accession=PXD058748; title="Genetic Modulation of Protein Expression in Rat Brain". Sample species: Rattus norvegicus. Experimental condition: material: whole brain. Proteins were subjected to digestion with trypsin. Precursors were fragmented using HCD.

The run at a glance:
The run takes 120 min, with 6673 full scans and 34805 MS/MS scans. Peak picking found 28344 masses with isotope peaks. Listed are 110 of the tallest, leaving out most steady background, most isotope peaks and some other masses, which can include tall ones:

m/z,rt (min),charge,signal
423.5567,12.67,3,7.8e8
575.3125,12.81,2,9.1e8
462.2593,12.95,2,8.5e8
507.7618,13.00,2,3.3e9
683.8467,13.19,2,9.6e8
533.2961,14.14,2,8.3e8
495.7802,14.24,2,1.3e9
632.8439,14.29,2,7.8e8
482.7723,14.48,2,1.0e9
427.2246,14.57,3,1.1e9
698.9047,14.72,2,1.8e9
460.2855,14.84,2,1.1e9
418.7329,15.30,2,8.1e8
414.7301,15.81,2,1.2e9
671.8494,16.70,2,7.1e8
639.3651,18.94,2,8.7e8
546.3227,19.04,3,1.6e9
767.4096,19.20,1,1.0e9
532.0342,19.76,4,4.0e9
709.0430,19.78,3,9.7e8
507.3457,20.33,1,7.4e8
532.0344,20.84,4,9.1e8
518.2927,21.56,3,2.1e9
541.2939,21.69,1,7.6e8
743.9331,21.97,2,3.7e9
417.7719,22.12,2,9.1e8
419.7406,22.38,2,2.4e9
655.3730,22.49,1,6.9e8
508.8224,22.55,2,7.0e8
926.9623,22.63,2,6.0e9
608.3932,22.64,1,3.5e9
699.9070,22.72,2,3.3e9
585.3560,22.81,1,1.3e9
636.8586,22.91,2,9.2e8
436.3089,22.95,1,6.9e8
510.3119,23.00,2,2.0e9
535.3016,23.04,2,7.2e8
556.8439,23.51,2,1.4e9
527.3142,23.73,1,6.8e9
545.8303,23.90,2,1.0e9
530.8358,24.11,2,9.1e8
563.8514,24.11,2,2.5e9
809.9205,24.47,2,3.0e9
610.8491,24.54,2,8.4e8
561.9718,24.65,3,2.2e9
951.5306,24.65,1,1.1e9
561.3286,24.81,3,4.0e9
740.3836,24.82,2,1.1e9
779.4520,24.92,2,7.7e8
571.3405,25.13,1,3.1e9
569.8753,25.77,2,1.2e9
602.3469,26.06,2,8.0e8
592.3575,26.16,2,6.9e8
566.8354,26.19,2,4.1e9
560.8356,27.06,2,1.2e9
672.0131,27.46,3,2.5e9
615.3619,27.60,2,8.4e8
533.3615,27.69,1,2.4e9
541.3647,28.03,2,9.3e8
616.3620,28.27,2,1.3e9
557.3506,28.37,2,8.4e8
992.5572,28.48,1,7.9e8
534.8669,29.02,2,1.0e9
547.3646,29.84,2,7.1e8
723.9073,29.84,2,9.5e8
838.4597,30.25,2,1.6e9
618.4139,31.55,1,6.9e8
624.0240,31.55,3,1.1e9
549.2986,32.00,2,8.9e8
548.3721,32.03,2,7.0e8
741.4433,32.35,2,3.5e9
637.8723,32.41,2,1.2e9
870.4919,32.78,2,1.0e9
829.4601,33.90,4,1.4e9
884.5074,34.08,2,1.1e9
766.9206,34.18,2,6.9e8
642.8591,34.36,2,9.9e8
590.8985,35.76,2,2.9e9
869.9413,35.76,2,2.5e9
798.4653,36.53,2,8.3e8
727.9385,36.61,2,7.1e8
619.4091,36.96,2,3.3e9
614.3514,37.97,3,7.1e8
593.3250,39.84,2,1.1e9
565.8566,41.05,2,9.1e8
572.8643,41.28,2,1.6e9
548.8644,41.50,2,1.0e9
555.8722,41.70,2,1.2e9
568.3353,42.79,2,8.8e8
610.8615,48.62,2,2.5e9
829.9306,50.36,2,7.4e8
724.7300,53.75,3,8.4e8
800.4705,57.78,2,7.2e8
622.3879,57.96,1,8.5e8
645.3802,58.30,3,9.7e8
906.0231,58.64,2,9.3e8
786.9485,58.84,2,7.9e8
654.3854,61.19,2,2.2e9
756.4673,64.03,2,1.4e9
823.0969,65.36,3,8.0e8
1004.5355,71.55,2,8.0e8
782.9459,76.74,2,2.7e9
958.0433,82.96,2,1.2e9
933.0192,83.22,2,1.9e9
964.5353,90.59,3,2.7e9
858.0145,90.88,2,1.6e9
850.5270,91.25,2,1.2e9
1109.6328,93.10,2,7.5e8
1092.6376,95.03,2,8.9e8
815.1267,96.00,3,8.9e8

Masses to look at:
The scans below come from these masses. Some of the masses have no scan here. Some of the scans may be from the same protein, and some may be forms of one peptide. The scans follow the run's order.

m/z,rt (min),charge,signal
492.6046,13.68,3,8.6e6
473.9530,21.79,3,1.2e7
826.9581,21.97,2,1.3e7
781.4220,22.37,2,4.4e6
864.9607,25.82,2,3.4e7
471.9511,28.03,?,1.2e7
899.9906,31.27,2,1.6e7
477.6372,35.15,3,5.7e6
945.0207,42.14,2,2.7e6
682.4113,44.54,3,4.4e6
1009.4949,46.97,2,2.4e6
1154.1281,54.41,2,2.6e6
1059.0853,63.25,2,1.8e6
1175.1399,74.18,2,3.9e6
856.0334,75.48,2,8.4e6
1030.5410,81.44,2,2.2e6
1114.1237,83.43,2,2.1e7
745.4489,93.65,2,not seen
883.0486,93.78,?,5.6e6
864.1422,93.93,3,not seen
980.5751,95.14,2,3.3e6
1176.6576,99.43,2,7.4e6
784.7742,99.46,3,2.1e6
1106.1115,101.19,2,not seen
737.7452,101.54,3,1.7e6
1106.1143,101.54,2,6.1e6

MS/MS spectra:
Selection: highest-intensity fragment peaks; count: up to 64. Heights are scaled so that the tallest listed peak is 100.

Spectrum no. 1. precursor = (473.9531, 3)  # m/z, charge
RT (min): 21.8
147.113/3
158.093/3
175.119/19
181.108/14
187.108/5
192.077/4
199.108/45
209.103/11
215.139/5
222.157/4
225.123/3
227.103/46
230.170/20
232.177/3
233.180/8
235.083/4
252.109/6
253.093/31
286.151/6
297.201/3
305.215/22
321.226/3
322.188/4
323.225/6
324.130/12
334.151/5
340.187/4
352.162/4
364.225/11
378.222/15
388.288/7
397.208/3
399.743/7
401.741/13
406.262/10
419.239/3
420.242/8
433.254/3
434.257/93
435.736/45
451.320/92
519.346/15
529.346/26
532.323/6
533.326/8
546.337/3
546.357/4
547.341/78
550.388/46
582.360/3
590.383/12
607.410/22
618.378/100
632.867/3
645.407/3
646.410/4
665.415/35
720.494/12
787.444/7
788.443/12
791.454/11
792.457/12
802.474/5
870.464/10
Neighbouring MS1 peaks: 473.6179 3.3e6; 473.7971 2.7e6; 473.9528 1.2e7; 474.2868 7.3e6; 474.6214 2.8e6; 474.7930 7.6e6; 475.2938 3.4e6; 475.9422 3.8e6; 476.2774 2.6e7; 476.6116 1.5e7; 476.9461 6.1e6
Candidates, best first:
* [TMTpro]-EIAHDVK[TMTpro] (very strong, 99%)
Protein: Amyloid beta precursor like protein 2 (Aplp2, P15943)
What each peak is: 181.108 = int AH-CO | 209.103 = int AH | 253.093 = int HD | 305.215 = intact tag | 322.188 = int IAH | 324.130 = int AHD | 352.162 = int HDV | 378.222 = b(4)++ | 401.741 = y(4)++ | 406.262 = a(1) | 434.257 = b(1) | 435.736 = b(5)++ | 451.320 = y(1) | 519.346 = a(2) | 547.341 = b(2) | 550.388 = y(2) | 590.383 = a(3) | 618.378 = b(3) | 665.415 = y(3) | 802.474 = y(4) | 870.464 = b(5)

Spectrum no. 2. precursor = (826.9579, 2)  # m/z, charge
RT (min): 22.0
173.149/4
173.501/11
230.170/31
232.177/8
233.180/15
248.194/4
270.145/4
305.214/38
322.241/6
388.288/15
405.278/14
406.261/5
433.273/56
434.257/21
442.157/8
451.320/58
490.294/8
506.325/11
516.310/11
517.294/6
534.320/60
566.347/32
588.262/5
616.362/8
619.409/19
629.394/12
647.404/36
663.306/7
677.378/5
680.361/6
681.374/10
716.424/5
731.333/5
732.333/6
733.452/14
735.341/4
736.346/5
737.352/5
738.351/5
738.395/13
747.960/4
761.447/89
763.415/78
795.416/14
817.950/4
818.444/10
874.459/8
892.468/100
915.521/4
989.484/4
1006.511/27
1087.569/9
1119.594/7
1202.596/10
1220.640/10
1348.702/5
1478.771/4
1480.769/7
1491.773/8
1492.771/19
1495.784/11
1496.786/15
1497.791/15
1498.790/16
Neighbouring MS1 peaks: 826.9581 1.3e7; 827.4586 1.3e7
Candidates, best first:
* [TMTpro]-QTINPGGDDK[TMTpro] (very strong, 99%)
Protein: EEF1A lysine methyltransferase 1 (RGD1306762_predicted, A6KHC3)
What each peak is: 305.214 = intact tag | 405.278 = a(1) | 433.273 = b(1) | 442.157 = int PGGDD | 451.320 = y(1) | 506.325 = a(2) | 516.310 = b(2)-H2O | 517.294 = b(2)-NH3 | 534.320 = b(2) | 566.347 = y(2) | 619.409 = a(3) | 629.394 = b(3)-H2O | 647.404 = b(3) | 681.374 = y(3) | 733.452 = a(4) | 738.395 = y(4) | 761.447 = b(4) | 795.416 = y(5) | 817.950 = precursor-H2O++ | 818.444 = precursor-NH3++ | 874.459 = y(6)-H2O | 892.468 = y(6) | 915.521 = b(6) | 989.484 = y(7)-NH3 | 1006.511 = y(7) | 1087.569 = b(8) | 1119.594 = y(8) | 1202.596 = b(9) | 1220.640 = y(9)

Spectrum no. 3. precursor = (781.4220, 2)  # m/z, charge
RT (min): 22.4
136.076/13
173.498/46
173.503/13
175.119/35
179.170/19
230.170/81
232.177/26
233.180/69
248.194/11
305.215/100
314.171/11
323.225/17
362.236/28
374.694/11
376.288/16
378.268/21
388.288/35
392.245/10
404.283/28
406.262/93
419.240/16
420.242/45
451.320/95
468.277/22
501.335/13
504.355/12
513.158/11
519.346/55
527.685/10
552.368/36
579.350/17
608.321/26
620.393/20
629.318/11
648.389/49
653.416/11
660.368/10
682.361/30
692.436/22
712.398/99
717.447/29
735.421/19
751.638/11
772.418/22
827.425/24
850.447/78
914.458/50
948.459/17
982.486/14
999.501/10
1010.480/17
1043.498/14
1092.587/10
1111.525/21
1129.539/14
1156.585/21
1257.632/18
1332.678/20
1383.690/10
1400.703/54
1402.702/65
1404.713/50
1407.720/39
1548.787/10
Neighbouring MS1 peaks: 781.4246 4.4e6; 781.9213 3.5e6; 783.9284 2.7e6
Candidates, best first:
* [TMTpro]-TLESDC[Carbamidomethyl]TK[TMTpro] (very strong, 99%)
Protein: Conserved oligomeric Golgi complex subunit 4 (Cog4, A6IZ72)
What each peak is: 305.215 = intact tag | 378.268 = a(1) | 406.262 = b(1) | 451.320 = y(1) | 501.335 = b(2)-H2O | 519.346 = b(2) | 552.368 = y(2) | 620.393 = a(3) | 648.389 = b(3) | 712.398 = y(3) | 735.421 = b(4) | 772.418 = precursor-H2O++ | 827.425 = y(4) | 850.447 = b(5) | 914.458 = y(5) | 982.486 = a(6) | 1010.480 = b(6) | 1043.498 = y(6) | 1111.525 = b(7) | 1156.585 = y(7)

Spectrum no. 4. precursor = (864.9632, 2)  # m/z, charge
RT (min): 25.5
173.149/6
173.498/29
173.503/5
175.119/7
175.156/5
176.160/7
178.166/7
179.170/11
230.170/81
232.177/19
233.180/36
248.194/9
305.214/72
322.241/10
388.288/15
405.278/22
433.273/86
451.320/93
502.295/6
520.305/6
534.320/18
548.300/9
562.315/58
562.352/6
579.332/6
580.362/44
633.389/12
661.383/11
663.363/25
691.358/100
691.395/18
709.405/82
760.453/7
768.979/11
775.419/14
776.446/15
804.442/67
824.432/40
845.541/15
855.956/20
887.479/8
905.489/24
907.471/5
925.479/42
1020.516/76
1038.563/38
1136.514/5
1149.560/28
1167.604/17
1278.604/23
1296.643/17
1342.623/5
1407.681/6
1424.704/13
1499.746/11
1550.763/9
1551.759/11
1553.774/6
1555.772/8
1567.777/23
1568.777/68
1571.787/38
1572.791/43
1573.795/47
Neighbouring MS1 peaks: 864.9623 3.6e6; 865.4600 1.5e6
Candidates, best first:
* [TMTpro]-QEELTDEEK[TMTpro] (very strong, 99%)
Protein: Rabphilin-3A (Rph3a, P47709)
What each peak is: 305.214 = intact tag | 405.278 = a(1) | 433.273 = b(1) | 451.320 = y(1) | 534.320 = a(2) | 562.315 = b(2) | 562.352 = y(2)-H2O | 580.362 = y(2) | 663.363 = a(3) | 691.358 = b(3) | 691.395 = y(3)-H2O | 709.405 = y(3) | 776.446 = a(4) | 804.442 = b(4) | 824.432 = y(4) | 855.956 = precursor-H2O++ | 887.479 = b(5)-H2O | 905.489 = b(5) | 907.471 = y(5)-H2O | 925.479 = y(5) | 1020.516 = b(6) | 1038.563 = y(6) | 1149.560 = b(7) | 1167.604 = y(7) | 1278.604 = b(8) | 1296.643 = y(8)

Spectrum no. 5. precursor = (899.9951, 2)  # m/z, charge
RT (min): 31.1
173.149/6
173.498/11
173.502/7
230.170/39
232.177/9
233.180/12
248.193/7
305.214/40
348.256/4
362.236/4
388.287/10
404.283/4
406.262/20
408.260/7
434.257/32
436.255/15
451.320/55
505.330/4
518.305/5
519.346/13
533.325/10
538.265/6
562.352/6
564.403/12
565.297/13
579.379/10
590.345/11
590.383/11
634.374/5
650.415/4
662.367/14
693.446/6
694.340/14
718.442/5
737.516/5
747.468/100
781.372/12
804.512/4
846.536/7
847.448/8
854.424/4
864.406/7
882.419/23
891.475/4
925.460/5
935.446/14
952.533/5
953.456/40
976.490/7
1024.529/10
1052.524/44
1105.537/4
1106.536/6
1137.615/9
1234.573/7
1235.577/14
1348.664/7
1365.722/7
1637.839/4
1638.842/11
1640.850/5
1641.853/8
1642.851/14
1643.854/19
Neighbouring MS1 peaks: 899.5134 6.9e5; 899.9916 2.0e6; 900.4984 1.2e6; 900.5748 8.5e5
Candidates, best first:
* [TMTpro]-MEESTAVPAQK[TMTpro] (very strong, 99%)
Protein: Presequence protease, mitochondrial (Pitrm1, A0A0G2K6D5)
What each peak is: 305.214 = intact tag | 408.260 = a(1) | 436.255 = b(1) | 451.320 = y(1) | 562.352 = y(2)-NH3 | 565.297 = b(2) | 579.379 = y(2) | 650.415 = y(3) | 694.340 = b(3) | 747.468 = y(4) | 781.372 = b(4) | 846.536 = y(5) | 854.424 = a(5) | 864.406 = b(5)-H2O | 882.419 = b(5) | 891.475 = precursor-NH3++ | 925.460 = a(6) | 935.446 = b(6)-H2O | 953.456 = b(6) | 1024.529 = a(7) | 1052.524 = b(7) | 1348.664 = b(10)
Looks chimeric with: [TMTpro]-EVEGQEEELK[TMTpro] (2+), giving 533.325 = b(2) | 564.403 = y(2) | 662.367 = b(3) | 693.446 = y(3) | 847.448 = b(5) | 976.490 = b(6) | 1105.537 = b(7) | 1234.573 = b(8)

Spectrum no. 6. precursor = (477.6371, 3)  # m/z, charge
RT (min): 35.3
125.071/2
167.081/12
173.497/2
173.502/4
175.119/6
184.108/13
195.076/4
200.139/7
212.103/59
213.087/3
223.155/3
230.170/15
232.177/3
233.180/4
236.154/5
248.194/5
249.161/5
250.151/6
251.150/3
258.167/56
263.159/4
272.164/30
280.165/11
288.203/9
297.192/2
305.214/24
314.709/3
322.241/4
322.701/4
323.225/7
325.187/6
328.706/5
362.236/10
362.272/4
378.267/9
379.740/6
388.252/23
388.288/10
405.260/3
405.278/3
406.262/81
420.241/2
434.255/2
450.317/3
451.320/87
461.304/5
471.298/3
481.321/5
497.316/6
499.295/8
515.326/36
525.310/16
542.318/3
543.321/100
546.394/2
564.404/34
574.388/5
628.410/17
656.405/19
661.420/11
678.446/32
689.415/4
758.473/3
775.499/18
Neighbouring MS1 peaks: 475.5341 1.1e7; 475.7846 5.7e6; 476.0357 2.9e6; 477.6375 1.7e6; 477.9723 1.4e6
Candidates, best first:
* [TMTpro]-THLPNIK[TMTpro] (very strong, 99%)
Protein: F-box and leucine-rich repeat protein 20 (Fbxl20, A0ABK0LPF2)
What each peak is: 184.108 = int PN-CO | 212.103 = int PN | 223.155 = int HL-CO | 251.150 = int HL | 263.159 = b(2)-H2O++ | 272.164 = b(2)++ | 305.214 = intact tag | 325.187 = int LPN | 328.706 = b(3)++ | 378.267 = a(1) | 379.740 = y(4)-NH3++ | 388.252 = y(4)++ | 406.262 = b(1) | 434.255 = b(5)++ | 451.320 = y(1) | 515.326 = a(2) | 525.310 = b(2)-H2O | 543.321 = b(2) | 546.394 = y(2)-H2O | 564.404 = y(2) | 628.410 = a(3) | 656.405 = b(3) | 661.420 = y(3)-NH3 | 678.446 = y(3) | 758.473 = y(4)-NH3 | 775.499 = y(4)

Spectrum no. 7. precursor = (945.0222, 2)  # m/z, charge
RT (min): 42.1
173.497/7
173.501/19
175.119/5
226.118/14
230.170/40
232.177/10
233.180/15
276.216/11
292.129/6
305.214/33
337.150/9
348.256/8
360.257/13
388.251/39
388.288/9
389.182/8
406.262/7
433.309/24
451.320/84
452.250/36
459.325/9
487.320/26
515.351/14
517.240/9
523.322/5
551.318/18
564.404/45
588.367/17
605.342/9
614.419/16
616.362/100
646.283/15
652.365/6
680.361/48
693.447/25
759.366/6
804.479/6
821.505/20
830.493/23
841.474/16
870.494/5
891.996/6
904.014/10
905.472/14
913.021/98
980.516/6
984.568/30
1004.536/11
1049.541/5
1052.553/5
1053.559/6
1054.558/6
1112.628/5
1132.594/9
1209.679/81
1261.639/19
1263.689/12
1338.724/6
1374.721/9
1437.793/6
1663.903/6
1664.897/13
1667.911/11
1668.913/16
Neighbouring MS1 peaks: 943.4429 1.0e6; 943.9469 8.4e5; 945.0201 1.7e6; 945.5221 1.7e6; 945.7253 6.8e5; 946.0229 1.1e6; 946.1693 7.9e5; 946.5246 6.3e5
Candidates, best first:
* [TMTpro]-M[Oxidation]VEPQYQELK[TMTpro] (very strong, 99%)
Protein: Pirin (Pir, Q5M827)
What each peak is: 305.214 = intact tag | 389.182 = int PQY | 433.309 = y(1)-H2O | 451.320 = y(1) | 452.250 = b(1) | 487.320 = b(2)-CH4SO | 517.240 = int PQYQ | 523.322 = a(2) | 551.318 = b(2) | 564.404 = y(2) | 605.342 = y(7)++ | 616.362 = b(3)-CH4SO | 646.283 = int PQYQE | 652.365 = a(3) | 680.361 = b(3) | 693.447 = y(3) | 759.366 = int PQYQEL | 804.479 = y(4)-NH3 | 821.505 = y(4) | 841.474 = b(5)-CH4SO | 905.472 = b(5) | 913.021 = precursor-CH4SO++ | 984.568 = y(5) | 1004.536 = b(6)-CH4SO | 1112.628 = y(6) | 1132.594 = b(7)-CH4SO | 1209.679 = y(7) | 1261.639 = b(8)-CH4SO | 1338.724 = y(8) | 1374.721 = b(9)-CH4SO | 1437.793 = y(9)

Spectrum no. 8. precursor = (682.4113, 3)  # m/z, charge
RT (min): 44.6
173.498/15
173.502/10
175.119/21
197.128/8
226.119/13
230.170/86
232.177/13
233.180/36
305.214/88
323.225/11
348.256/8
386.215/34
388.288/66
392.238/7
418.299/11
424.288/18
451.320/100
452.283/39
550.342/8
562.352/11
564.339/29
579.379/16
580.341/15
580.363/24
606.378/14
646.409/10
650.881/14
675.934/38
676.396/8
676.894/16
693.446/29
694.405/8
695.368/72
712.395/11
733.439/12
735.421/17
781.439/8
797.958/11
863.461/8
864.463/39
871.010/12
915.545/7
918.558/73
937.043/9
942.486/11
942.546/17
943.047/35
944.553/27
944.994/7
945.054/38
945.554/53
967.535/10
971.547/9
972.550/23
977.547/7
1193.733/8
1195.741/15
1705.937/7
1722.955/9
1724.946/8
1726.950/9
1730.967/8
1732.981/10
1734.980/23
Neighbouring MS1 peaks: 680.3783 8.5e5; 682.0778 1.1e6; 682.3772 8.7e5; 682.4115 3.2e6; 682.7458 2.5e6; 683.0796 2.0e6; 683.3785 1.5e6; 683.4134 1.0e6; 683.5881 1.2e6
Candidates, best first:
* [TMTpro]-FQDK[TMTpro]PQLEK[TMTpro] (very strong, 99%)
Protein: Beta-hexosaminidase subunit beta (Hexb, Q6AXR4)
What each peak is: 305.214 = intact tag | 424.288 = a(1) | 451.320 = y(1) | 452.283 = b(1) | 562.352 = y(2)-H2O | 564.339 = b(4)++ | 580.341 = b(2) | 580.363 = y(2) | 675.934 = y(6)++ | 676.396 = int QDK[TMTpro] | 676.894 = b(6)++ | 693.446 = y(3) | 695.368 = b(3) | 733.439 = b(7)++ | 797.958 = b(8)++ | 918.558 = y(5)

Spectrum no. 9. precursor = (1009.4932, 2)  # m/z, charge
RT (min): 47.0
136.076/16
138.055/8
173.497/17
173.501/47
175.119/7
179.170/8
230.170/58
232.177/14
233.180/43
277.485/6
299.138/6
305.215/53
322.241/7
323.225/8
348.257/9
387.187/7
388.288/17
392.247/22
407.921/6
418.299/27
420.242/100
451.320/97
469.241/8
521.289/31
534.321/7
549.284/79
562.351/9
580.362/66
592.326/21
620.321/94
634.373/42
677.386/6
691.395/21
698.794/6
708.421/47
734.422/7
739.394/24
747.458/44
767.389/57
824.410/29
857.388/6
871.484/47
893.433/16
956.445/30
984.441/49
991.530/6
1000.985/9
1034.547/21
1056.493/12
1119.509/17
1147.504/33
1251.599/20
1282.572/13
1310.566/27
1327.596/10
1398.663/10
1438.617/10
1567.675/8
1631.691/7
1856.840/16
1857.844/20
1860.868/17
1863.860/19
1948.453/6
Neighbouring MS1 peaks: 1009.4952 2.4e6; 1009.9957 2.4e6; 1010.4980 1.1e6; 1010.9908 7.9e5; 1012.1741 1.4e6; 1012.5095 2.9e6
Candidates, best first:
* [TMTpro]-DEAFGC[Carbamidomethyl]YYQEK[TMTpro] (very strong, 99%)
Protein: Signal transducer and activator of transcription (Stat2, Q5XI26)
What each peak is: 136.076 = immonium Y | 305.215 = intact tag | 392.247 = a(1) | 420.242 = b(1) | 451.320 = y(1) | 521.289 = a(2) | 549.284 = b(2) | 562.351 = y(2)-H2O | 580.362 = y(2) | 592.326 = a(3) | 620.321 = b(3) | 691.395 = y(3)-NH3 | 708.421 = y(3) | 739.394 = a(4) | 767.389 = b(4) | 824.410 = b(5) | 871.484 = y(4) | 956.445 = a(6) | 984.441 = b(6) | 1000.985 = precursor-NH3++ | 1034.547 = y(5) | 1119.509 = a(7) | 1147.504 = b(7) | 1251.599 = y(7) | 1282.572 = a(8) | 1310.566 = b(8) | 1398.663 = y(8) | 1438.617 = b(9) | 1567.675 = b(10)

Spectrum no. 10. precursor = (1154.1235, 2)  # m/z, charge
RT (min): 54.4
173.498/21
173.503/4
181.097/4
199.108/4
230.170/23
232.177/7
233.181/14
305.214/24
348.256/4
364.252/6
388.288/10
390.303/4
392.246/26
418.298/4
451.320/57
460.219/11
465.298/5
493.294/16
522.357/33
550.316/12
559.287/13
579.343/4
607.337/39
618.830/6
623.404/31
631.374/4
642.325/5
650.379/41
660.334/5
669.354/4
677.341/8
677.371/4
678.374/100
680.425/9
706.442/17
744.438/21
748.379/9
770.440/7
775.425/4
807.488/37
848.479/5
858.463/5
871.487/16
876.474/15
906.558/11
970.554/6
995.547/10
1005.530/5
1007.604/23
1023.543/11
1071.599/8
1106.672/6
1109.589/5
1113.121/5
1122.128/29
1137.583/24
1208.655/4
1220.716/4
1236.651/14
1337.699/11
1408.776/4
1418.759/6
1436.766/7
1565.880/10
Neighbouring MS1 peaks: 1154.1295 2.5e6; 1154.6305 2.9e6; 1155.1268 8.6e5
Candidates, best first:
* [TMTpro]-STGGAPTFNVTVTM[Oxidation]TAK[TMTpro] (very strong, 99%)
Protein: Profilin-1 (Pfn1, P62963)
What each peak is: 181.097 = int PT-H2O | 199.108 = int PT | 305.214 = intact tag | 364.252 = a(1) | 392.246 = b(1) | 451.320 = y(1) | 460.219 = int PTFN | 465.298 = a(2) | 493.294 = b(2) | 522.357 = y(2) | 550.316 = b(3) | 559.287 = int PTFNV | 579.343 = a(4) | 607.337 = b(4) | 623.404 = y(3) | 650.379 = a(5) | 660.334 = int PTFNVT | 678.374 = b(5) | 706.442 = y(4)-CH4SO | 770.440 = y(4) | 775.425 = b(6) | 807.488 = y(5)-CH4SO | 848.479 = a(7) | 858.463 = b(7)-H2O | 871.487 = y(5) | 876.474 = b(7) | 906.558 = y(6)-CH4SO | 970.554 = y(6) | 995.547 = a(8) | 1005.530 = b(8)-H2O | 1007.604 = y(7)-CH4SO | 1023.543 = b(8) | 1071.599 = y(7) | 1106.672 = y(8)-CH4SO | 1109.589 = a(9) | 1122.128 = precursor-CH4SO++ | 1137.583 = b(9) | 1208.655 = a(10) | 1220.716 = y(9)-CH4SO | 1236.651 = b(10) | 1337.699 = b(11) | 1408.776 = a(12) | 1418.759 = b(12)-H2O | 1436.766 = b(12) | 1565.880 = y(12)-CH4SO

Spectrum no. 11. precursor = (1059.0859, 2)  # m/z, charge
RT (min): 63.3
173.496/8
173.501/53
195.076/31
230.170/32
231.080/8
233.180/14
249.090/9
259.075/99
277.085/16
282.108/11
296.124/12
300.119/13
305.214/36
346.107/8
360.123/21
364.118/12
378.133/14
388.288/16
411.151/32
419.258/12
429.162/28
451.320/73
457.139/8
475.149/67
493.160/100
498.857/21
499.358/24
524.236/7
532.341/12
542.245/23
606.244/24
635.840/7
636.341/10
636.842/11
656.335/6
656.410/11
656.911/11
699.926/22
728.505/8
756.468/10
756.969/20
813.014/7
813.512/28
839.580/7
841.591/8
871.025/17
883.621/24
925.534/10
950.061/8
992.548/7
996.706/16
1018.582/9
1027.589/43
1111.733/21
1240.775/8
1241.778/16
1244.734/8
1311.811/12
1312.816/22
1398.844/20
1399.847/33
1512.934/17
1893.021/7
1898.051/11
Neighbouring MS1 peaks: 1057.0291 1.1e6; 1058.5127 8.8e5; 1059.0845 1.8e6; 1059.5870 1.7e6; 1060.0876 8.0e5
Candidates, best first:
* [Acetyl]-SM[Oxidation]TDLLSAEDIK[TMTpro]K[TMTpro] (very strong, 99%)
Protein: Parvalbumin alpha (Pvalb, P02625)
What each peak is: 249.090 = a(2) | 259.075 = b(2)-H2O | 277.085 = b(2) | 305.214 = intact tag | 346.107 = int M[Oxidation]TD-H2O | 360.123 = b(3)-H2O | 364.118 = int M[Oxidation]TD | 378.133 = b(3) | 429.162 = b(4)-CH4SO | 451.320 = y(1) | 475.149 = b(4)-H2O | 493.160 = b(4) | 542.245 = b(5)-CH4SO | 606.244 = b(5) | 656.410 = y(6)++ | 656.911 = y(6)++ M+1 | 699.926 = y(7)++ | 756.468 = y(8)++ | 813.014 = y(9)++ | 883.621 = y(2) | 996.706 = y(3) | 1111.733 = y(4) | 1240.775 = y(5) | 1311.811 = y(6) | 1398.844 = y(7) | 1399.847 = y(7) M+1

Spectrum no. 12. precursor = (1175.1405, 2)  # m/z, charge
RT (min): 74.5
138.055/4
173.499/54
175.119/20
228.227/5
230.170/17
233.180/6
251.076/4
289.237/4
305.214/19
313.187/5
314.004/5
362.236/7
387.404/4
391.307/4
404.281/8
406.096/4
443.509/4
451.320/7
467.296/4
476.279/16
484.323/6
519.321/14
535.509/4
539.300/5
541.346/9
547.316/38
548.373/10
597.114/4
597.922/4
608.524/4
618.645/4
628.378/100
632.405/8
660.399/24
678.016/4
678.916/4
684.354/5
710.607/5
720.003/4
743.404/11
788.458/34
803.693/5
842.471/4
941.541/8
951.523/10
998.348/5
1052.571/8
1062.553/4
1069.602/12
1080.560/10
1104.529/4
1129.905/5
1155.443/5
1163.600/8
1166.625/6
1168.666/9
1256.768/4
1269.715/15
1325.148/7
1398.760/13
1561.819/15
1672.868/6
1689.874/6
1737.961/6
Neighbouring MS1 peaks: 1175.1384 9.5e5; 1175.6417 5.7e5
Candidates, best first:
* [TMTpro]-GNALQYETVQVVDSGPVLR (very strong, 99%)
Protein: Plexin-A4 (Plxna4, D3ZES7)
What each peak is: 175.119 = y(1) | 305.214 = intact tag | 313.187 = int ALQ | 362.236 = b(1) | 467.296 = y(4)-NH3 | 476.279 = b(2) | 484.323 = y(4) | 519.321 = a(3) | 541.346 = y(5) | 547.316 = b(3) | 628.378 = y(6) | 632.405 = a(4) | 660.399 = b(4) | 743.404 = y(7) | 788.458 = b(5) | 842.471 = y(8) | 941.541 = y(9) | 951.523 = b(6) | 1052.571 = y(10)-NH3 | 1062.553 = b(7)-H2O | 1069.602 = y(10) | 1080.560 = b(7) | 1163.600 = b(8)-H2O | 1166.625 = precursor-NH3++ | 1168.666 = y(11) | 1269.715 = y(12) | 1398.760 = y(13) | 1561.819 = y(14) | 1689.874 = y(15)

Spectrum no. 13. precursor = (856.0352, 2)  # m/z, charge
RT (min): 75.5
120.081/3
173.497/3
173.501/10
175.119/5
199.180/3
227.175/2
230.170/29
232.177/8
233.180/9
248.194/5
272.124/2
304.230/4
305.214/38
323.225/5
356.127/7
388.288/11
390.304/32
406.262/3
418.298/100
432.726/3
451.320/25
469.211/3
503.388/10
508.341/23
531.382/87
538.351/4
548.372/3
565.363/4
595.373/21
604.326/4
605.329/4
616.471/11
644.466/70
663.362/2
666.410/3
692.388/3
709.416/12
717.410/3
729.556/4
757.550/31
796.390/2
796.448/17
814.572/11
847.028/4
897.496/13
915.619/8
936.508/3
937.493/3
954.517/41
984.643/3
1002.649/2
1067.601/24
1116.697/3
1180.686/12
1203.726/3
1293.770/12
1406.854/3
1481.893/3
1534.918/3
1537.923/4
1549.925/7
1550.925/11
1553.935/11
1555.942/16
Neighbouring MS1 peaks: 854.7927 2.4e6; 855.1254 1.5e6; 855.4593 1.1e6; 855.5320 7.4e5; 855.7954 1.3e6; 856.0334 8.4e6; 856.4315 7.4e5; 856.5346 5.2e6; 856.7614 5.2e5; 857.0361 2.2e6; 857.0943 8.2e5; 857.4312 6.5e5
Candidates, best first:
* [TMTpro]-LLLLGTSNSGK[TMTpro] (very strong, 99%)
Protein: Guanine nucleotide-binding protein G(z) subunit alpha (Gnaz, P19627)
What each peak is: 199.180 = int LL-CO | 227.175 = int LL | 305.214 = intact tag | 390.304 = a(1) | 418.298 = b(1) | 451.320 = y(1) | 503.388 = a(2) | 508.341 = y(2) | 531.382 = b(2) | 595.373 = y(3) | 616.471 = a(3) | 644.466 = b(3) | 692.388 = y(4)-NH3 | 709.416 = y(4) | 729.556 = a(4) | 757.550 = b(4) | 796.448 = y(5) | 814.572 = b(5) | 847.028 = precursor-H2O++ | 897.496 = y(6) | 915.619 = b(6) | 936.508 = y(7)-H2O | 937.493 = y(7)-NH3 | 954.517 = y(7) | 984.643 = b(7)-H2O | 1002.649 = b(7) | 1067.601 = y(8) | 1116.697 = b(8) | 1180.686 = y(9) | 1203.726 = b(9) | 1293.770 = y(10)

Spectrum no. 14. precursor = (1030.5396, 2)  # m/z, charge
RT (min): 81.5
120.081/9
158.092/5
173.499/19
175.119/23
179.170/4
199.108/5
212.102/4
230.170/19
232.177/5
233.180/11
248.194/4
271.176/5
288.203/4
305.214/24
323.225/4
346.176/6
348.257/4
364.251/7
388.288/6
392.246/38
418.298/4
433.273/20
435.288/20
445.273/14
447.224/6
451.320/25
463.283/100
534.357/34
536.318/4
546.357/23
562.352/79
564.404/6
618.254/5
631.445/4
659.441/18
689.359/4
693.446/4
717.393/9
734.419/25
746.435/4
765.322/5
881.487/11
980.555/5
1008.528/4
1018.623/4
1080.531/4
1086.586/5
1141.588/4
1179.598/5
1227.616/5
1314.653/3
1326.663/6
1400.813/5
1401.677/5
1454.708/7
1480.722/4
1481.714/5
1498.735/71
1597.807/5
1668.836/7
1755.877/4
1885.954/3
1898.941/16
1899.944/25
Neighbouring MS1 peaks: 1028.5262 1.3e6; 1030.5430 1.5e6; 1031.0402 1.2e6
Candidates, best first:
* [TMTpro]-SAVPSSSC[Carbamidomethyl]VFPTFTLR (very strong, 99%)
Protein: Rho GTPase-activating protein 39 (Arhgap39, A6HSD4)
What each peak is: 120.081 = immonium F | 158.092 = y(1)-NH3 | 175.119 = y(1) | 199.108 = int PT | 271.176 = y(2)-NH3 | 288.203 = y(2) | 305.214 = intact tag | 346.176 = int FPT | 364.251 = a(1) | 392.246 = b(1) | 435.288 = a(2) | 445.273 = b(2)-H2O | 447.224 = int PTFT | 463.283 = b(2) | 534.357 = a(3) | 536.318 = y(4) | 562.352 = b(3) | 618.254 = int PSSSC[Carbamidomethyl]V | 717.393 = y(6)-NH3 | 734.419 = y(6) | 746.435 = b(5) | 881.487 = y(7) | 980.555 = y(8) | 1080.531 = b(8) | 1179.598 = b(9) | 1227.616 = y(10) | 1314.653 = y(11) | 1326.663 = b(10) | 1401.677 = y(12) | 1480.722 = y(13)-H2O | 1481.714 = y(13)-NH3 | 1498.735 = y(13) | 1597.807 = y(14) | 1668.836 = y(15) | 1885.954 = b(15)

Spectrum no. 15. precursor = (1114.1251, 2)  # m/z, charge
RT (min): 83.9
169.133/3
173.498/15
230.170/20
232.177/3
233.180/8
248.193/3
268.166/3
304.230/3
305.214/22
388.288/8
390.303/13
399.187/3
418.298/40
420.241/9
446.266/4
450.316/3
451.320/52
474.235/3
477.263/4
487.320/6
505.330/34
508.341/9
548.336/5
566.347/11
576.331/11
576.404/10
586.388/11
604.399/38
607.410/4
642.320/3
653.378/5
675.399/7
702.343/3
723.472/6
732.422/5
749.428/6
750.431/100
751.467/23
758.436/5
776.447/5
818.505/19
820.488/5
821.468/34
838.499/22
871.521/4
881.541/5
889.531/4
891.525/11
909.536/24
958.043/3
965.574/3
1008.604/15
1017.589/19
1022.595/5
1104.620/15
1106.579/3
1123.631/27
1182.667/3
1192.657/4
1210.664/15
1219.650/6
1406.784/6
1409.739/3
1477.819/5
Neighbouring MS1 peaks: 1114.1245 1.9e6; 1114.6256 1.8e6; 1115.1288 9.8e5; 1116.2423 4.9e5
Candidates, best first:
* [TMTpro]-LSVFSAVDSPVAPSDK[TMTpro] (very strong, 99%)
Protein: Presequence protease, mitochondrial (Pitrm1, A0A0G2K6D5)
What each peak is: 268.166 = int PVA | 305.214 = intact tag | 390.303 = a(1) | 399.187 = int VDSP | 418.298 = b(1) | 451.320 = y(1) | 487.320 = b(2)-H2O | 505.330 = b(2) | 548.336 = y(2)-H2O | 566.347 = y(2) | 576.404 = a(3) | 586.388 = b(3)-H2O | 604.399 = b(3) | 653.378 = y(3) | 723.472 = a(4) | 732.422 = y(4)-H2O | 750.431 = y(4) | 751.467 = b(4) | 820.488 = b(5)-H2O | 821.468 = y(5) | 838.499 = b(5) | 881.541 = a(6) | 891.525 = b(6)-H2O | 909.536 = b(6) | 1008.604 = b(7) | 1017.589 = y(7) | 1104.620 = y(8) | 1123.631 = b(8) | 1182.667 = a(9) | 1192.657 = b(9)-H2O | 1210.664 = b(9) | 1219.650 = y(9) | 1406.784 = b(11) | 1477.819 = b(12)
Looks chimeric with: [TMTpro]-DGVVTIGC[Carbamidomethyl]VGFPNVGK[TMTpro] (2+), giving 477.263 = b(2) | 508.341 = y(2) | 576.331 = b(3) | 607.410 = y(3) | 675.399 = b(4) | 776.447 = b(5) | 818.505 = y(5) | 889.531 = b(6) | 965.574 = y(6) | 1022.595 = y(7) | 1106.579 = b(8) | 1409.739 = b(11)

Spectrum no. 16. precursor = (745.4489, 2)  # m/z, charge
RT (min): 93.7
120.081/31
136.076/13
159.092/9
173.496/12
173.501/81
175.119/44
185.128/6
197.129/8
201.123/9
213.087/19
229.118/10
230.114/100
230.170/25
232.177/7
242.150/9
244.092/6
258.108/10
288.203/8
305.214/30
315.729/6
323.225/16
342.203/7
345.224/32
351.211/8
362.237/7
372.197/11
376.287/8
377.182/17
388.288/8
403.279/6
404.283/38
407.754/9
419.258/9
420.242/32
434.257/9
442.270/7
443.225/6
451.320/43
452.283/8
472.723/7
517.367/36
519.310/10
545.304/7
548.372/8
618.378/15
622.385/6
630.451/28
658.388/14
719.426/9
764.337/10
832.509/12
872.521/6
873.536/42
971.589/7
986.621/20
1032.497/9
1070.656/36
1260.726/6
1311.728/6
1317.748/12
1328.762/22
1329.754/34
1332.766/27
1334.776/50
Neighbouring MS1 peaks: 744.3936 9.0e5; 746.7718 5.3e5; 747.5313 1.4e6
Candidates, best first:
* [TMTpro]-DVVTLLAEGLR (very strong, 99%)
Protein: Branched-chain alpha-ketoacid dehydrogenase kinase (Bckdk, Q00972)
What each peak is: 175.119 = y(1) | 288.203 = y(2) | 305.214 = intact tag | 345.224 = y(3) | 420.242 = b(1) | 519.310 = b(2) | 545.304 = y(5) | 618.378 = b(3) | 658.388 = y(6) | 719.426 = b(4) | 832.509 = b(5) | 872.521 = y(8) | 971.589 = y(9) | 1070.656 = y(10)

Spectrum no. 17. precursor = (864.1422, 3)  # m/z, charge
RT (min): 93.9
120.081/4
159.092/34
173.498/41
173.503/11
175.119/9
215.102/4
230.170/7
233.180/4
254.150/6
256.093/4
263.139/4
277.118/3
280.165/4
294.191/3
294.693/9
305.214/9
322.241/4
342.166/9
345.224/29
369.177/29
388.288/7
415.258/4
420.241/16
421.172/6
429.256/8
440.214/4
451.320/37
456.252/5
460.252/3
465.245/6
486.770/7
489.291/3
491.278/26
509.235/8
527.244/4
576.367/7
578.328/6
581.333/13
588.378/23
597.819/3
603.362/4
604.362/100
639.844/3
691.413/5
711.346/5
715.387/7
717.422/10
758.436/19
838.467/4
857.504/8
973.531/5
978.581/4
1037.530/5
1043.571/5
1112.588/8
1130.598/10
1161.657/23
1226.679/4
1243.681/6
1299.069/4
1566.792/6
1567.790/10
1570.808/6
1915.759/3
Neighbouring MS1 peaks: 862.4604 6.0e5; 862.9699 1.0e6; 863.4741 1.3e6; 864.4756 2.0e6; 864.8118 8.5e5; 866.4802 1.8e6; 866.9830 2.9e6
Candidates, best first:
* [TMTpro]-DALPGVDASLWPSLFEHK[TMTpro] (very strong, 99%)
Protein: Pannexin-2 (Panx2, P60571)
What each peak is: 120.081 = immonium F | 159.092 = immonium W | 215.102 = int VD | 254.150 = int PGV | 277.118 = int FE | 294.693 = y(2)++ | 305.214 = intact tag | 369.177 = int PGVD | 420.241 = b(1) | 440.214 = int PGVDA | 451.320 = y(1) | 489.291 = y(5)++ | 491.278 = b(2) | 527.244 = int PGVDAS | 576.367 = a(3) | 581.333 = y(7)++ | 588.378 = y(2) | 604.362 = b(3) | 711.346 = int PSLFEH | 717.422 = y(3) | 758.436 = b(5) | 857.504 = b(6) | 1043.571 = b(8) | 1112.588 = b(9)-H2O | 1130.598 = b(9) | 1161.657 = y(7) | 1243.681 = b(10)

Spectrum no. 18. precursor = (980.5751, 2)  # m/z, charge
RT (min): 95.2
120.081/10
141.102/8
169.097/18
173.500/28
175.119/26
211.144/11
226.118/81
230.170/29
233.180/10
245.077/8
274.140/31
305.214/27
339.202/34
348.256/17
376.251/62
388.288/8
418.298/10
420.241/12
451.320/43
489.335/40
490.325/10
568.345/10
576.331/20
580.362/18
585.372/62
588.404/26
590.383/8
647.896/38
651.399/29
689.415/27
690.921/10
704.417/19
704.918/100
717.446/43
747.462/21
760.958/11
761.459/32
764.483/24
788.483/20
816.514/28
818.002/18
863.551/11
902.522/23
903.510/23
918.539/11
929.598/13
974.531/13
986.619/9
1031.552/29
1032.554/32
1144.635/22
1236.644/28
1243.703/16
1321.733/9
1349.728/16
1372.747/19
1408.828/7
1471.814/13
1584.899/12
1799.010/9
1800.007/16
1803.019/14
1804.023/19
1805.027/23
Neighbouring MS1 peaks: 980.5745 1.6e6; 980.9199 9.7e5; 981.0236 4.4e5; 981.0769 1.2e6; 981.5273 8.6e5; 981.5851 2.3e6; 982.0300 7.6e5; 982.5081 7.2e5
Candidates, best first:
* [TMTpro]-ALVEVLGPYEPLLSR (very strong, 99%)
Protein: Fam134c protein (Retreg3, B2GV94)
What each peak is: 175.119 = y(1) | 305.214 = intact tag | 348.256 = a(1) | 376.251 = b(1) | 489.335 = b(2) | 568.345 = y(5)-NH3 | 585.372 = y(5) | 588.404 = b(3) | 717.446 = b(4) | 816.514 = b(5) | 929.598 = b(6) | 974.531 = y(8) | 986.619 = b(7) | 1031.552 = y(9) | 1144.635 = y(10) | 1243.703 = y(11) | 1372.747 = y(12) | 1471.814 = y(13) | 1584.899 = y(14)
Looks chimeric with: [TMTpro]-DGVLVDEFGLPQIPAS (2+), giving 274.140 = y(3) | 576.331 = b(3) | 689.415 = b(4) | 788.483 = b(5) | 903.510 = b(6) | 1032.554 = b(7) | 1236.644 = b(9) | 1349.728 = b(10)

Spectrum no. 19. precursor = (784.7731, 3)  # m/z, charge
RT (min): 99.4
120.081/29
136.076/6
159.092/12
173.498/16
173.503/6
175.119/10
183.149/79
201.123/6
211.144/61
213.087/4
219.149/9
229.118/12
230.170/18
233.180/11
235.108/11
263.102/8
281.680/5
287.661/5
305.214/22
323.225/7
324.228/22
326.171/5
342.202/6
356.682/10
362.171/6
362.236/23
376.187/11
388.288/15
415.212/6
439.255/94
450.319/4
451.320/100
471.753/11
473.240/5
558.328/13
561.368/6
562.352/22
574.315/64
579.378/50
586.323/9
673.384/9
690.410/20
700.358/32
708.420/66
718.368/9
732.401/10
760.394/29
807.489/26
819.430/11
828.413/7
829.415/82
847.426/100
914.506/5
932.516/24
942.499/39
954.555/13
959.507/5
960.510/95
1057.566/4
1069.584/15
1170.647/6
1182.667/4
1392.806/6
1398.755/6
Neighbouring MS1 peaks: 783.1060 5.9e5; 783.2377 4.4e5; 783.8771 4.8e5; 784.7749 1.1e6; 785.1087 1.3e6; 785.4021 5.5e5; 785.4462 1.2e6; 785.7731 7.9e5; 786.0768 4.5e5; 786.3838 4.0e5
Candidates, best first:
* [TMTpro]-GPDWSIPILDFVEQK[TMTpro] (very strong, 99%)
Protein: Cilia- and flagella-associated protein 36 (Cfap36, Q4V8E4)
What each peak is: 120.081 = immonium F | 159.092 = immonium W | 183.149 = int IP-CO | 201.123 = int SI | 211.144 = int IP | 213.087 = int PD | 229.118 = int LD | 235.108 = int DF-CO | 263.102 = int DF | 281.680 = y(2)-NH3++ | 305.214 = intact tag | 324.228 = int IPI | 342.202 = int ILD | 362.171 = int DFV | 362.236 = b(1) | 376.187 = int LDF | 439.255 = int PILD | 451.320 = y(1) | 561.368 = y(2)-H2O | 562.352 = y(2)-NH3 | 574.315 = b(3) | 579.378 = y(2) | 586.323 = int PILDF | 690.410 = y(3)-H2O | 708.420 = y(3) | 732.401 = a(4) | 760.394 = b(4) | 807.489 = y(4) | 819.430 = a(5) | 829.415 = b(5)-H2O | 847.426 = b(5) | 932.516 = a(6) | 942.499 = b(6)-H2O | 954.555 = y(5) | 960.510 = b(6) | 1057.566 = b(7) | 1069.584 = y(6) | 1170.647 = b(8) | 1182.667 = y(7) | 1392.806 = y(9) | 1398.755 = b(10)

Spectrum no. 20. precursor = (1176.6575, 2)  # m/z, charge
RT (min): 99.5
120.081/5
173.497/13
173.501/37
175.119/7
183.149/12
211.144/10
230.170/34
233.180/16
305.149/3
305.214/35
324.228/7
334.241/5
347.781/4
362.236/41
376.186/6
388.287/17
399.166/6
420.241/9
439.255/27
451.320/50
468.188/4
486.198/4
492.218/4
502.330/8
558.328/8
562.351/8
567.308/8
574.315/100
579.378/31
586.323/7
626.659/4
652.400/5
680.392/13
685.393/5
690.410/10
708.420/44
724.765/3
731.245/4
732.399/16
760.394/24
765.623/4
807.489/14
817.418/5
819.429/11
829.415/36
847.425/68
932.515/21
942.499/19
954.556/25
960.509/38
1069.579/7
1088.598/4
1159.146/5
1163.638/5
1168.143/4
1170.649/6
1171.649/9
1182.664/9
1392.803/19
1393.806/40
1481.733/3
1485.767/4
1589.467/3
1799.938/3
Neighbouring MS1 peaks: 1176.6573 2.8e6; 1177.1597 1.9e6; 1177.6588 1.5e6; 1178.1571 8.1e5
Same neutral mass as scan 19, in a different charge state and at about the same time. Recurring here: scan 19's y(1), y(2), y(3), y(4), y(5), y(6), y(7) and y(9).
Candidates, best first:
* [TMTpro]-GPDWSIPILDFVEQK[TMTpro] (very strong, 99%)
Protein: Cilia- and flagella-associated protein 36 (Cfap36, Q4V8E4)
What each peak is: 120.081 = immonium F | 183.149 = int IP-CO | 211.144 = int IP | 305.214 = intact tag | 324.228 = int IPI | 334.241 = a(1) | 362.236 = b(1) | 376.186 = int LDF | 399.166 = int PDW | 439.255 = int PILD | 451.320 = y(1) | 486.198 = int PDWS | 562.351 = y(2)-NH3 | 574.315 = b(3) | 579.378 = y(2) | 586.323 = int PILDF | 685.393 = int PILDFV | 690.410 = y(3)-H2O | 708.420 = y(3) | 732.399 = a(4) | 760.394 = b(4) | 807.489 = y(4) | 819.429 = a(5) | 829.415 = b(5)-H2O | 847.425 = b(5) | 932.515 = a(6) | 942.499 = b(6)-H2O | 954.556 = y(5) | 960.509 = b(6) | 1069.579 = y(6) | 1168.143 = precursor-NH3++ | 1170.649 = b(8) | 1182.664 = y(7) | 1392.803 = y(9)

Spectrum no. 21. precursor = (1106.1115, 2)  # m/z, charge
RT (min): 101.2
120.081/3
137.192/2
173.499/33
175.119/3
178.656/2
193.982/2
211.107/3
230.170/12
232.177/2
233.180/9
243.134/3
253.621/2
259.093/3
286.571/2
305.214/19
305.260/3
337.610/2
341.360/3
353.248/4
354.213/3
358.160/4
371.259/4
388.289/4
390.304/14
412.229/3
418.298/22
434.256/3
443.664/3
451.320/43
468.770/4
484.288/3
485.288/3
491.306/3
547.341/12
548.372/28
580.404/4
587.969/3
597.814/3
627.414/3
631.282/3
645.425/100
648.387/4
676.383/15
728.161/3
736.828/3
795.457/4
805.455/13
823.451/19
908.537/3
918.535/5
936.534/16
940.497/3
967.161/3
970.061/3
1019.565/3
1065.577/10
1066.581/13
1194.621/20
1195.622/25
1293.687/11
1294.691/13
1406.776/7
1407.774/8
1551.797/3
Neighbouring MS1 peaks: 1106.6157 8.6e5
Candidates, best first:
* [TMTpro]-IEEFLEEVLC[Carbamidomethyl]PPK[TMTpro] (very strong, 99%)
Protein: Chloride intracellular channel protein 4 (Clic4, Q9Z0W7)
What each peak is: 120.081 = immonium F | 243.134 = int LE | 259.093 = int EE | 305.214 = intact tag | 358.160 = int EEV | 390.304 = a(1) | 418.298 = b(1) | 451.320 = y(1) | 547.341 = b(2) | 548.372 = y(2) | 627.414 = y(3)-H2O | 645.425 = y(3) | 648.387 = a(3) | 676.383 = b(3) | 795.457 = a(4) | 805.455 = y(4) | 823.451 = b(4) | 908.537 = a(5) | 918.535 = y(5) | 936.534 = b(5) | 1065.577 = b(6) | 1066.581 = b(6) M+1 | 1194.621 = b(7) | 1195.622 = b(7) M+1 | 1293.687 = b(8) | 1294.691 = b(8) M+1 | 1406.776 = b(9) | 1407.774 = b(9) M+1

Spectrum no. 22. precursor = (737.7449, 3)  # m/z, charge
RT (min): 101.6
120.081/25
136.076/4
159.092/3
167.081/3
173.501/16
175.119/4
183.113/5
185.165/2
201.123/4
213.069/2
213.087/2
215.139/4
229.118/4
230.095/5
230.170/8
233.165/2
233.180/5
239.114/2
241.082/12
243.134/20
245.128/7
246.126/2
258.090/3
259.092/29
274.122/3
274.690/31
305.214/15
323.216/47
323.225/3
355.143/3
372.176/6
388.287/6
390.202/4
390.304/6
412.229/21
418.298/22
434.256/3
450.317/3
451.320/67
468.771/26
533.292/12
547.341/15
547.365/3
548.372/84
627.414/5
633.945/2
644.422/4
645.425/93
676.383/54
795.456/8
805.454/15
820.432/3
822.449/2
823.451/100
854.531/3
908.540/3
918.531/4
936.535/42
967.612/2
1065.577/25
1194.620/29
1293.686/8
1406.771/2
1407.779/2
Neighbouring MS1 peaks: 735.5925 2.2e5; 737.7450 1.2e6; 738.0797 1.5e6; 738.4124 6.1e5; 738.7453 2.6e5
Same neutral mass as scan 21, in a different charge state and at about the same time. Recurring here: that scan's b(7), b(8), b(9), y(1), y(2), y(3), y(4) and y(5).
Candidates, best first:
* [TMTpro]-IEEFLEEVLC[Carbamidomethyl]PPK[TMTpro] (very strong, 99%)
Protein: Chloride intracellular channel protein 4 (Clic4, Q9Z0W7)
What each peak is: 120.081 = immonium F | 201.123 = int EV-CO | 215.139 = int LE-CO | 229.118 = int EV | 230.095 = int C[Carbamidomethyl]P-CO | 241.082 = int EE-H2O | 243.134 = int LE | 246.126 = int LC[Carbamidomethyl]-CO | 258.090 = int C[Carbamidomethyl]P | 259.092 = int EE | 274.122 = int LC[Carbamidomethyl] | 274.690 = y(2)++ | 305.214 = intact tag | 323.216 = y(3)++ | 355.143 = int C[Carbamidomethyl]PP | 372.176 = int LEE | 390.202 = int EFL | 390.304 = a(1) | 418.298 = b(1) | 451.320 = y(1) | 547.341 = b(2) | 548.372 = y(2) | 627.414 = y(3)-H2O | 645.425 = y(3) | 676.383 = b(3) | 795.456 = a(4) | 805.454 = y(4) | 823.451 = b(4) | 908.540 = a(5) | 918.531 = y(5) | 936.535 = b(5) | 1065.577 = b(6) | 1194.620 = b(7) | 1293.686 = b(8) | 1406.771 = b(9) | 1407.779 = b(9) M+1

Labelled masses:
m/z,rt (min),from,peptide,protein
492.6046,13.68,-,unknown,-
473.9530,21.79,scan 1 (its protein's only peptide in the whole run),[TMTpro]-EIAHDVK[TMTpro],Aplp2 (rests on one peptide)
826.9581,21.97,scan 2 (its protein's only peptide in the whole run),[TMTpro]-QTINPGGDDK[TMTpro],EEF1A lysine methyltransferase 1 (A6KHC3) (rests on one peptide)
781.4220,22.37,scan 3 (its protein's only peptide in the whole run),[TMTpro]-TLESDC[Carbamidomethyl]TK[TMTpro],Cog4 (rests on one peptide)
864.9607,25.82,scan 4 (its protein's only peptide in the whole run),[TMTpro]-QEELTDEEK[TMTpro],Rph3a (rests on one peptide)
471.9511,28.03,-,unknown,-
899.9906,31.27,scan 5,[TMTpro]-MEESTAVPAQK[TMTpro],Pitrm1
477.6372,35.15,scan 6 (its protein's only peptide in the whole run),[TMTpro]-THLPNIK[TMTpro],Fbxl20 (rests on one peptide)
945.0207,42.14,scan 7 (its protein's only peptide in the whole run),[TMTpro]-M[Oxidation]VEPQYQELK[TMTpro],Pir (rests on one peptide)
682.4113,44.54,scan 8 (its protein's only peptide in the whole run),[TMTpro]-FQDK[TMTpro]PQLEK[TMTpro],Hexb (rests on one peptide)
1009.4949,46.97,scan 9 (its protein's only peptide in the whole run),[TMTpro]-DEAFGC[Carbamidomethyl]YYQEK[TMTpro],Stat2 (rests on one peptide)
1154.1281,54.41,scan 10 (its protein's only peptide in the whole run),[TMTpro]-STGGAPTFNVTVTM[Oxidation]TAK[TMTpro],Pfn1 (rests on one peptide)
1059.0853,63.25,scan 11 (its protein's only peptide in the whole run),[Acetyl]-SM[Oxidation]TDLLSAEDIK[TMTpro]K[TMTpro],Pvalb (rests on one peptide)
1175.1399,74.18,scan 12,[TMTpro]-GNALQYETVQVVDSGPVLR,Plxna4
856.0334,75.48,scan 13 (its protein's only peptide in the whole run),[TMTpro]-LLLLGTSNSGK[TMTpro],Gnaz (rests on one peptide)
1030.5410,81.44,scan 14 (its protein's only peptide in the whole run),[TMTpro]-SAVPSSSC[Carbamidomethyl]VFPTFTLR,Arhgap39 (rests on one peptide)
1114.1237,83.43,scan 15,[TMTpro]-LSVFSAVDSPVAPSDK[TMTpro],Pitrm1
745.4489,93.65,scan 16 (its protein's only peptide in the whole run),[TMTpro]-DVVTLLAEGLR,Bckdk (rests on one peptide)
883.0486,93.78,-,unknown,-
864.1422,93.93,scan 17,[TMTpro]-DALPGVDASLWPSLFEHK[TMTpro],Panx2
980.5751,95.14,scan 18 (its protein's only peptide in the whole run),[TMTpro]-ALVEVLGPYEPLLSR,Retreg3 (rests on one peptide)
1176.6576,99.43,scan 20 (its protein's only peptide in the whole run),[TMTpro]-GPDWSIPILDFVEQK[TMTpro],Cfap36 (rests on one peptide)
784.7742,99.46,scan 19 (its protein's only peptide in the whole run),[TMTpro]-GPDWSIPILDFVEQK[TMTpro],Cfap36 (rests on one peptide)
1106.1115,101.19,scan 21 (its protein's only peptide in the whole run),[TMTpro]-IEEFLEEVLC[Carbamidomethyl]PPK[TMTpro],Clic4 (rests on one peptide)
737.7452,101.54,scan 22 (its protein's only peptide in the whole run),[TMTpro]-IEEFLEEVLC[Carbamidomethyl]PPK[TMTpro],Clic4 (rests on one peptide)
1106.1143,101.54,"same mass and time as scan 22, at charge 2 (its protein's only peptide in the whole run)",[TMTpro]-IEEFLEEVLC[Carbamidomethyl]PPK[TMTpro],Clic4 (rests on one peptide)

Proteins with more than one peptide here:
- Scans 5 and 15: 2 peptides of Presequence protease, mitochondrial (Pitrm1, A0A0G2K6D5). These scans cover residues 290-300 and 955-970 of its 1035 residues.